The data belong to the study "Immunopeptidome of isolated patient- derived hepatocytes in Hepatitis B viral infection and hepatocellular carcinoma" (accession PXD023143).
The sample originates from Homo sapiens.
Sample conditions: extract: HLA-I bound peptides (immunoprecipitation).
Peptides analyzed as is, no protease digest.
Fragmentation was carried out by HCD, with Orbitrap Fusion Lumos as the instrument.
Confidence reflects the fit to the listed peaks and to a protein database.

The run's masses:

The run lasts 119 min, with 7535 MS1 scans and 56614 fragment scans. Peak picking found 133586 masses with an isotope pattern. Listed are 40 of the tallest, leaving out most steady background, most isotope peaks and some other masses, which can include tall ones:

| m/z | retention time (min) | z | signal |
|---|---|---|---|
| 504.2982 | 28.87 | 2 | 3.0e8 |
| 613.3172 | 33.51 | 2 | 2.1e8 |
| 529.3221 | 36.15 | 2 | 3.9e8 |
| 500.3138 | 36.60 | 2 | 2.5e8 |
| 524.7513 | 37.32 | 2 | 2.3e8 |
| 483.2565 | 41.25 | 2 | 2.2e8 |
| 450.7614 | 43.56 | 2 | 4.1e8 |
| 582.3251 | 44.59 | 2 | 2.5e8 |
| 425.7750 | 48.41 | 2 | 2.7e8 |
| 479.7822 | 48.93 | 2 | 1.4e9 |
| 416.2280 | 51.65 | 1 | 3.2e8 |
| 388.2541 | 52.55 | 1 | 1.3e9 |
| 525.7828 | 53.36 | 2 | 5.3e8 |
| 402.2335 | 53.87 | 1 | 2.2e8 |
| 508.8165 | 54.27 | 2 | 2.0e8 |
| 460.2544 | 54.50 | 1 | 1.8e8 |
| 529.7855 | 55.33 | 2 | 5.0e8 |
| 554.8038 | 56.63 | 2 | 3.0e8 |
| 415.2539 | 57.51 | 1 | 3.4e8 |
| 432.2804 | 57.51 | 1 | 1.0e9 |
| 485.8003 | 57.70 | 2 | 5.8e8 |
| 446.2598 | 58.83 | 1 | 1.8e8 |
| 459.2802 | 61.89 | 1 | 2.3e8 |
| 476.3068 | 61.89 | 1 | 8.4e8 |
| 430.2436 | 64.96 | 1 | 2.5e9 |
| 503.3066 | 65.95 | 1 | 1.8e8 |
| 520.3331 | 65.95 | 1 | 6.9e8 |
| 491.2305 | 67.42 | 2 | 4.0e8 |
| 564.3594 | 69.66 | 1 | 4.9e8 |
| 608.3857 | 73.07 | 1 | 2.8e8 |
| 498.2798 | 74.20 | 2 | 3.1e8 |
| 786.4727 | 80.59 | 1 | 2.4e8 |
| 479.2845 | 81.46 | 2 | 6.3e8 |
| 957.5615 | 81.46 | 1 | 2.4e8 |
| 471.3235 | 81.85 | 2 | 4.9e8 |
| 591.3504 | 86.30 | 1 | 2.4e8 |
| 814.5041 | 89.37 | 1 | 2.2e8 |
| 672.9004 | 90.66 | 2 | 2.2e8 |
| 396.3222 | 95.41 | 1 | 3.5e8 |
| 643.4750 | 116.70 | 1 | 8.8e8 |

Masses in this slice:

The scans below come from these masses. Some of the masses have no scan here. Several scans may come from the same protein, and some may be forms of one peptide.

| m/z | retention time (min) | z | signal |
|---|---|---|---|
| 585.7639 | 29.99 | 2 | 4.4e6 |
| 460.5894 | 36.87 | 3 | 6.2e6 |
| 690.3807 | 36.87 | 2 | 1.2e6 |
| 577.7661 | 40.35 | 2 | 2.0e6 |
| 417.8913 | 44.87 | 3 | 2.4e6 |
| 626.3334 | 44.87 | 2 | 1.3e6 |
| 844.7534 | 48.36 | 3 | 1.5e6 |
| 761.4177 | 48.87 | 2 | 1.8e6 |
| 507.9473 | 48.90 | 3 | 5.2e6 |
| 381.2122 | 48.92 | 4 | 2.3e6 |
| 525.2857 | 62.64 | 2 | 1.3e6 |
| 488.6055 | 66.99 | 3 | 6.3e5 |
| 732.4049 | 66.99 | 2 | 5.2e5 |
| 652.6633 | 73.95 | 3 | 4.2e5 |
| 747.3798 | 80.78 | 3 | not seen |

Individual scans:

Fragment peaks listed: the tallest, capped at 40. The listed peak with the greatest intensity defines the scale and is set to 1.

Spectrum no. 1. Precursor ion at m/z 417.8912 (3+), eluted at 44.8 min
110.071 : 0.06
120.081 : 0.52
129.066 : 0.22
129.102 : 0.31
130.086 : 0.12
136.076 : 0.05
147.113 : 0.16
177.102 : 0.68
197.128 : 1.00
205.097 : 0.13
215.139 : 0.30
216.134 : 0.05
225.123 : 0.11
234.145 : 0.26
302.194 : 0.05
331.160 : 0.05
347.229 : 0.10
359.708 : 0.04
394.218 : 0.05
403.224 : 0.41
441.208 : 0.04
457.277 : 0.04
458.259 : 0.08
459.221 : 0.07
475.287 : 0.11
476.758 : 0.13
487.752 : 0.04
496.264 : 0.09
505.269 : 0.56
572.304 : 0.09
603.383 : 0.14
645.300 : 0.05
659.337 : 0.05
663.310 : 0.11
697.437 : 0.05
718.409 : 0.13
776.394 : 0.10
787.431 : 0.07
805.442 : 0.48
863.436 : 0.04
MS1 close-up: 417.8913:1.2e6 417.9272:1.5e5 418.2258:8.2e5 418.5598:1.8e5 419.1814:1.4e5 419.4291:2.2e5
Assigned peaks:
| m/z | ion |
|---|---|
| 147.113 | y1 |
| 234.145 | y2 |
| 347.229 | y3 |
| 475.287 | y4 |
| 603.383 | y5 |
| 302.194 | y5++ |
| 718.409 | y6 |
| 359.708 | y6++ |
| 805.442 | y7 |
| 403.224 | y7++ |
| 476.758 | y8++ |
| 505.269 | y9++ |
| 129.102 | y1-H2O |
| 130.086 | y1-NH3 |
| 216.134 | y2-H2O |
| 457.277 | y4-H2O |
| 458.259 | y4-NH3 |
| 787.431 | y7-H2O |
| 394.218 | y7-H2O++ |
| 496.264 | y9-H2O++ |
| 225.123 | b2-H2O |
| 215.139 | a2 |
| 177.102 | GF-CO internal |
| 205.097 | GF internal |
| 331.160 | SDK internal |
| 459.221 | SDKQ internal |
| 120.081 | immonium F |
Possible peptides:
1) EIGFSDKQISK - secure

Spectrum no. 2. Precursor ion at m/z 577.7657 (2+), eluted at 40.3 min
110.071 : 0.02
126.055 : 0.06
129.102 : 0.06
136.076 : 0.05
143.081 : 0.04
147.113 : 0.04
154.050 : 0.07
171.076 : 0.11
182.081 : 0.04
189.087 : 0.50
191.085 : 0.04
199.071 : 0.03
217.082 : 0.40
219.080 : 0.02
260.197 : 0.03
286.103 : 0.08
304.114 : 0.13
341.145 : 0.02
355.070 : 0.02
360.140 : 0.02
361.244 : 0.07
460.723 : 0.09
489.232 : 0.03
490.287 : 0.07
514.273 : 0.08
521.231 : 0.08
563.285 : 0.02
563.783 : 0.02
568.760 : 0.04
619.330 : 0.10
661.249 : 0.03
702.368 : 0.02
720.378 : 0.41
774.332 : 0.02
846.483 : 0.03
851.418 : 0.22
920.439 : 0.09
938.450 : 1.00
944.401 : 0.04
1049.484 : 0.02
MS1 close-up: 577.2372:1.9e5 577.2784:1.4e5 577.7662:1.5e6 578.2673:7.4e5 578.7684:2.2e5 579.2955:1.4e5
Assigned peaks:
| m/z | ion |
|---|---|
| 147.113 | y1 |
| 260.197 | y2 |
| 361.244 | y3 |
| 490.287 | y4 |
| 619.330 | y5 |
| 720.378 | y6 |
| 851.418 | y7 |
| 938.450 | y8 |
| 217.082 | b2 |
| 304.114 | b3 |
| 129.102 | y1-H2O |
| 702.368 | y6-H2O |
| 920.439 | y8-H2O |
| 460.723 | y8-H2O++ |
| 1049.484 | y9-H2O |
| 199.071 | b2-H2O |
| 286.103 | b3-H2O |
| 189.087 | a2 |
| 568.760 | parent-H2O++ |
| 191.085 | SM-CO internal |
| 219.080 | SM internal |
| 360.140 | TEE internal |
Possible peptides:
1) SESMTEETLK - secure

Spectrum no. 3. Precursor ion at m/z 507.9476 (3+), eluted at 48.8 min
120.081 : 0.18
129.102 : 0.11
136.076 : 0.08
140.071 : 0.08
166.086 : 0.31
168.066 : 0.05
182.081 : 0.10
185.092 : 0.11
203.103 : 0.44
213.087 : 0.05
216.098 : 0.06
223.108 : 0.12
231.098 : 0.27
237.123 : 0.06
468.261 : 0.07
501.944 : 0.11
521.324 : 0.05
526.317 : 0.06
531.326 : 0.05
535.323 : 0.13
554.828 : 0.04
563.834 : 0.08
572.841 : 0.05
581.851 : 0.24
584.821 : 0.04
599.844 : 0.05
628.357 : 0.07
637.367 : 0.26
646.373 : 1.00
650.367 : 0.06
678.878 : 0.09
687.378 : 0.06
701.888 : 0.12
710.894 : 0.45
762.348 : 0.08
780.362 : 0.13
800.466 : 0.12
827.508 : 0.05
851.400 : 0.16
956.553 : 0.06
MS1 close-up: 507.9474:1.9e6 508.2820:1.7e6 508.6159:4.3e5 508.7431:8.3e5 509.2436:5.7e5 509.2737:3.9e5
Assigned peaks:
| m/z | ion |
|---|---|
| 166.086 | y1 |
| 223.108 | y2 |
| 531.326 | y9++ |
| 581.851 | y10++ |
| 646.373 | y11++ |
| 710.894 | y12++ |
| 231.098 | b2 |
| 650.367 | b11++ |
| 678.878 | b12++ |
| 572.841 | y10-H2O++ |
| 637.367 | y11-H2O++ |
| 701.888 | y12-H2O++ |
| 213.087 | b2-H2O |
| 584.821 | b10-H2O++ |
| 203.103 | a2 |
| 501.944 | parent-H2O+++ |
| 120.081 | immonium F |
Possible peptides:
1) TEETLKRAKEIGF - secure

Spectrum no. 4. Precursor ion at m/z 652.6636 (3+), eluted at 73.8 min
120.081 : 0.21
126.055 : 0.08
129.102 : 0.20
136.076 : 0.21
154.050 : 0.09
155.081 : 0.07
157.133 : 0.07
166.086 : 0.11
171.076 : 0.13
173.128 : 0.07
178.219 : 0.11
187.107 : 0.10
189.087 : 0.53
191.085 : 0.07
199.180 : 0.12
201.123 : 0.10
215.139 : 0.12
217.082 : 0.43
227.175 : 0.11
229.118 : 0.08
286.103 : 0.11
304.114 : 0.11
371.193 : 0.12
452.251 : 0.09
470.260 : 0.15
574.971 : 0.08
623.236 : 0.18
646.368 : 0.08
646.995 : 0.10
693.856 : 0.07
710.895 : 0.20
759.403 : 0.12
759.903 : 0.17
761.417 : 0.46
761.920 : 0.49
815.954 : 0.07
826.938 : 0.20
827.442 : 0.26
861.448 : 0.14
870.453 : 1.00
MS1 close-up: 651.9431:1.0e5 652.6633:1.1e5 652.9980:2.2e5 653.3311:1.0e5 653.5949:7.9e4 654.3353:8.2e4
Compared with scan 3, the neutral mass is about 434.15 Da heavier. Recurring here: that scan's y1, y11++ and y12++.
Assigned peaks:
| m/z | ion |
|---|---|
| 166.086 | y1 |
| 646.368 | y11++ |
| 710.895 | y12++ |
| 761.417 | y13++ |
| 826.938 | y14++ |
| 870.453 | y15++ |
| 217.082 | b2 |
| 304.114 | b3 |
| 861.448 | y15-H2O++ |
| 286.103 | b3-H2O |
| 189.087 | a2 |
| 215.139 | TL internal |
| 120.081 | immonium F |
| 761.920 | y13++ M+1 |
| 827.442 | y14++ M+1 |
Possible peptides:
1) SESMTEETLKRAKEIGF - probable

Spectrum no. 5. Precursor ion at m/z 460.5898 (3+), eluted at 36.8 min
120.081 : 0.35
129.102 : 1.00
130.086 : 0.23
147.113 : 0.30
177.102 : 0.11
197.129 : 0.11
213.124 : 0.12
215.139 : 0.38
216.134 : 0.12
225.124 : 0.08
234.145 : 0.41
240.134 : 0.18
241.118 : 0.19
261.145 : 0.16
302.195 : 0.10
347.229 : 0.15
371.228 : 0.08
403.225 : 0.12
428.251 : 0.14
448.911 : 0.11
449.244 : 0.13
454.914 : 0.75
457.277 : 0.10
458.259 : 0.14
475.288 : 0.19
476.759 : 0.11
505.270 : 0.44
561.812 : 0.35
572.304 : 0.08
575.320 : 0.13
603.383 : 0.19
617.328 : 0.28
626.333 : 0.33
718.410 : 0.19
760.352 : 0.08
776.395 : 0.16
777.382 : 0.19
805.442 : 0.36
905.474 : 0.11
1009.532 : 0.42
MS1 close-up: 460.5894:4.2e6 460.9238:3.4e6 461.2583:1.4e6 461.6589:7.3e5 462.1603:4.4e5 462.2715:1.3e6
Relative to scan 1, this peptide measures about 128.10 Da heavier. Recurring here: that scan's y4, y5, y5++, y6, y7, y7++, y8++ and y9++.
Assigned peaks:
| m/z | ion |
|---|---|
| 147.113 | y1 |
| 234.145 | y2 |
| 347.229 | y3 |
| 475.288 | y4 |
| 603.383 | y5 |
| 302.195 | y5++ |
| 718.410 | y6 |
| 805.442 | y7 |
| 403.225 | y7++ |
| 476.759 | y8++ |
| 1009.532 | y9 |
| 505.270 | y9++ |
| 561.812 | y10++ |
| 626.333 | y11++ |
| 371.228 | b3 |
| 428.251 | b4 |
| 575.320 | b5 |
| 777.382 | b7 |
| 905.474 | b8 |
| 617.328 | b11++ |
| 129.102 | y1-H2O |
| 130.086 | y1-NH3 |
| 216.134 | y2-H2O |
| 457.277 | y4-H2O |
| 458.259 | y4-NH3 |
| 240.134 | b2-H2O |
| 241.118 | b2-NH3 |
| 760.352 | b7-NH3 |
| 454.914 | parent-NH3+++ |
| 120.081 | immonium F |
Possible peptides:
1) KEIGFSDKQISK - secure

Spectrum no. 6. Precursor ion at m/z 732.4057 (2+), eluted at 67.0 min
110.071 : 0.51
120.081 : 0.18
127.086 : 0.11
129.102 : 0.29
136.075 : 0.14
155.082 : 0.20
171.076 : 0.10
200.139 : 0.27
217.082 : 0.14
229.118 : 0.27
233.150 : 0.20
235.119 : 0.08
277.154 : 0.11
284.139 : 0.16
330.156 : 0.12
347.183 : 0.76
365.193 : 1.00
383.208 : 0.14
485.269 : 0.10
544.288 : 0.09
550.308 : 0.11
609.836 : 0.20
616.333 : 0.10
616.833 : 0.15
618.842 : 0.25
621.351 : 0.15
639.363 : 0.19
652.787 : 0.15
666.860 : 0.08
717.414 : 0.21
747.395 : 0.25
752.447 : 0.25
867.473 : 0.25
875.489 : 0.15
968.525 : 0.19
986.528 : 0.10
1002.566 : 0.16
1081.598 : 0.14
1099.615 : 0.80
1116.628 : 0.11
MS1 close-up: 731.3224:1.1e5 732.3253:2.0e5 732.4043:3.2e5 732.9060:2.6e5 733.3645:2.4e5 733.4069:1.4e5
Assigned peaks:
| m/z | ion |
|---|---|
| 233.150 | y2 |
| 717.414 | y6 |
| 1002.566 | y8 |
| 1099.615 | y9 |
| 550.308 | y9++ |
| 618.842 | y10++ |
| 365.193 | b3 |
| 747.395 | b6 |
| 875.489 | b7 |
| 1116.628 | b9 |
| 616.333 | b10++ |
| 666.860 | b11++ |
| 1081.598 | y9-H2O |
| 609.836 | y10-H2O++ |
| 347.183 | b3-H2O |
| 986.528 | b8-NH3 |
| 200.139 | a2 |
| 217.082 | DT internal |
| 229.118 | ID internal |
| 235.119 | HP internal |
| 284.139 | PW internal |
| 383.208 | PWV internal |
| 485.269 | KQID internal |
| 639.363 | PWVKQ internal |
| 752.447 | PWVKQI internal |
| 110.071 | immonium H |
| 616.833 | b10++ M+1 |
Possible peptides:
1) NIHPWVKQIDTL - secure

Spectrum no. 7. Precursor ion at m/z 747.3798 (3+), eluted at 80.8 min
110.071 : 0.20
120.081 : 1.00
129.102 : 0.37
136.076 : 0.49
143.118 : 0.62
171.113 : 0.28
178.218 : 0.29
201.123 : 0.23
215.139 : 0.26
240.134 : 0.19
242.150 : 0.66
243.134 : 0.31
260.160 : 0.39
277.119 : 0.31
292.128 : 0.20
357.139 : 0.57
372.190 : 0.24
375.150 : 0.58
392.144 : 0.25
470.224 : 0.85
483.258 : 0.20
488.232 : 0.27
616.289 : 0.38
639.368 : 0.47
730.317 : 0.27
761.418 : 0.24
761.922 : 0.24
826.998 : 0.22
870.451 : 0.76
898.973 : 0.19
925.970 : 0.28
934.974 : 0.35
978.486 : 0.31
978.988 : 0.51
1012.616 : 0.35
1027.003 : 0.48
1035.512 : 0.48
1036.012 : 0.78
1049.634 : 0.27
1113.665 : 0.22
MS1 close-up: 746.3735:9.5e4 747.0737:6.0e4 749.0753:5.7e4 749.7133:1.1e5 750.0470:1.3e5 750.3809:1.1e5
Assigned peaks:
| m/z | ion |
|---|---|
| 761.418 | y13++ |
| 870.451 | y15++ |
| 934.974 | y16++ |
| 978.486 | y17++ |
| 1035.512 | y18++ |
| 171.113 | b2 |
| 372.190 | b4 |
| 925.970 | y16-H2O++ |
| 1027.003 | y18-NH3++ |
| 143.118 | a2 |
| 120.081 | immonium F |
| 761.922 | y13++ M+1 |
| 978.988 | y17++ M+1 |
| 1036.012 | y18++ M+1 |
Possible peptides:
1) GLNSESMTEETLKRAKEIGF - probable

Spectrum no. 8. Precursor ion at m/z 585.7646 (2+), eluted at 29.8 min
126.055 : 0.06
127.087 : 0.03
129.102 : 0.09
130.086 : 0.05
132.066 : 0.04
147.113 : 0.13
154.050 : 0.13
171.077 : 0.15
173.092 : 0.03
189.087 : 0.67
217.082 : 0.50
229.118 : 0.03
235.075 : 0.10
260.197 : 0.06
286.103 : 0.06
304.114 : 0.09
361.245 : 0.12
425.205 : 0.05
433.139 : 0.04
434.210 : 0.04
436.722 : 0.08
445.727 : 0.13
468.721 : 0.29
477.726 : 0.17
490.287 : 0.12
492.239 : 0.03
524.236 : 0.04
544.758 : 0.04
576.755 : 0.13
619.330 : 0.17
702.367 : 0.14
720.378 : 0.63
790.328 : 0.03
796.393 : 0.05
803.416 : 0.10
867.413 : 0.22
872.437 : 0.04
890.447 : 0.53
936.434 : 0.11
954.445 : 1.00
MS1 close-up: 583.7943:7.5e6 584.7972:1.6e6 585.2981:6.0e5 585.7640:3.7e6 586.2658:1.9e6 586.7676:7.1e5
Relative to scan 2, the neutral mass is about 16.00 Da heavier. Recurring here: scan 2's b2, b3, y1, y2, y3, y4, y5 and y6. Moved by the same mass: that scan's y7 to 867.413, y8 to 954.445.
Assigned peaks:
| m/z | ion |
|---|---|
| 147.113 | y1 |
| 260.197 | y2 |
| 361.245 | y3 |
| 490.287 | y4 |
| 619.330 | y5 |
| 720.378 | y6 |
| 867.413 | y7 |
| 434.210 | y7++ |
| 954.445 | y8 |
| 477.726 | y8++ |
| 217.082 | b2 |
| 304.114 | b3 |
| 129.102 | y1-H2O |
| 130.086 | y1-NH3 |
| 702.367 | y6-H2O |
| 803.416 | y7-CH4SO |
| 425.205 | y7-H2O++ |
| 890.447 | y8-CH4SO |
| 936.434 | y8-H2O |
| 445.727 | y8-CH4SO++ |
| 468.721 | y8-H2O++ |
| 286.103 | b3-H2O |
| 433.139 | b4-H2O |
| 189.087 | a2 |
| 576.755 | parent-H2O++ |
| 235.075 | SM(+15.99) internal |
Possible peptides:
1) SESM(+15.99)TEETLK - secure

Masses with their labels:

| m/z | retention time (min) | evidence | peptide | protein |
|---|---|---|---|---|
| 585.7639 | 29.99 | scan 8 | SESM(+15.99)TEETLK | CPS1 |
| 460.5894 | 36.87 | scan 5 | KEIGFSDKQISK | CPS1 |
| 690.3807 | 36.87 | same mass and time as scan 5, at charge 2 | KEIGFSDKQISK | CPS1 |
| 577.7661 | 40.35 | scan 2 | SESMTEETLK | CPS1 |
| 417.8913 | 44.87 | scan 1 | EIGFSDKQISK | CPS1 |
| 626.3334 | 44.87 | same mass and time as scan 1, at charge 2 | EIGFSDKQISK | CPS1 |
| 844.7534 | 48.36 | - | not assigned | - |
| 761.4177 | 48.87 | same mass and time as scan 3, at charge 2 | TEETLKRAKEIGF | CPS1 |
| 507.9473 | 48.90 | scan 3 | TEETLKRAKEIGF | CPS1 |
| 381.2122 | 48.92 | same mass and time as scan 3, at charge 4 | TEETLKRAKEIGF | CPS1 |
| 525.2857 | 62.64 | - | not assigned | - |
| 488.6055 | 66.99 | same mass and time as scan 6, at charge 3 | NIHPWVKQIDTL | CPS1 |
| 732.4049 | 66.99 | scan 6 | NIHPWVKQIDTL | CPS1 |
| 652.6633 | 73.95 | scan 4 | SESMTEETLKRAKEIGF | CPS1 |
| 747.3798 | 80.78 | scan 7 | GLNSESMTEETLKRAKEIGF | CPS1 |

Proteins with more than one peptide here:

- Scans 1, 2, 3, 4, 5, 6, 7 and 8: 7 peptides of Carbamoyl-phosphate synthase [ammonia], mitochondrial (CPS1, P31327). These scans cover residues 893-919 and 936-947 of its 1500 residues.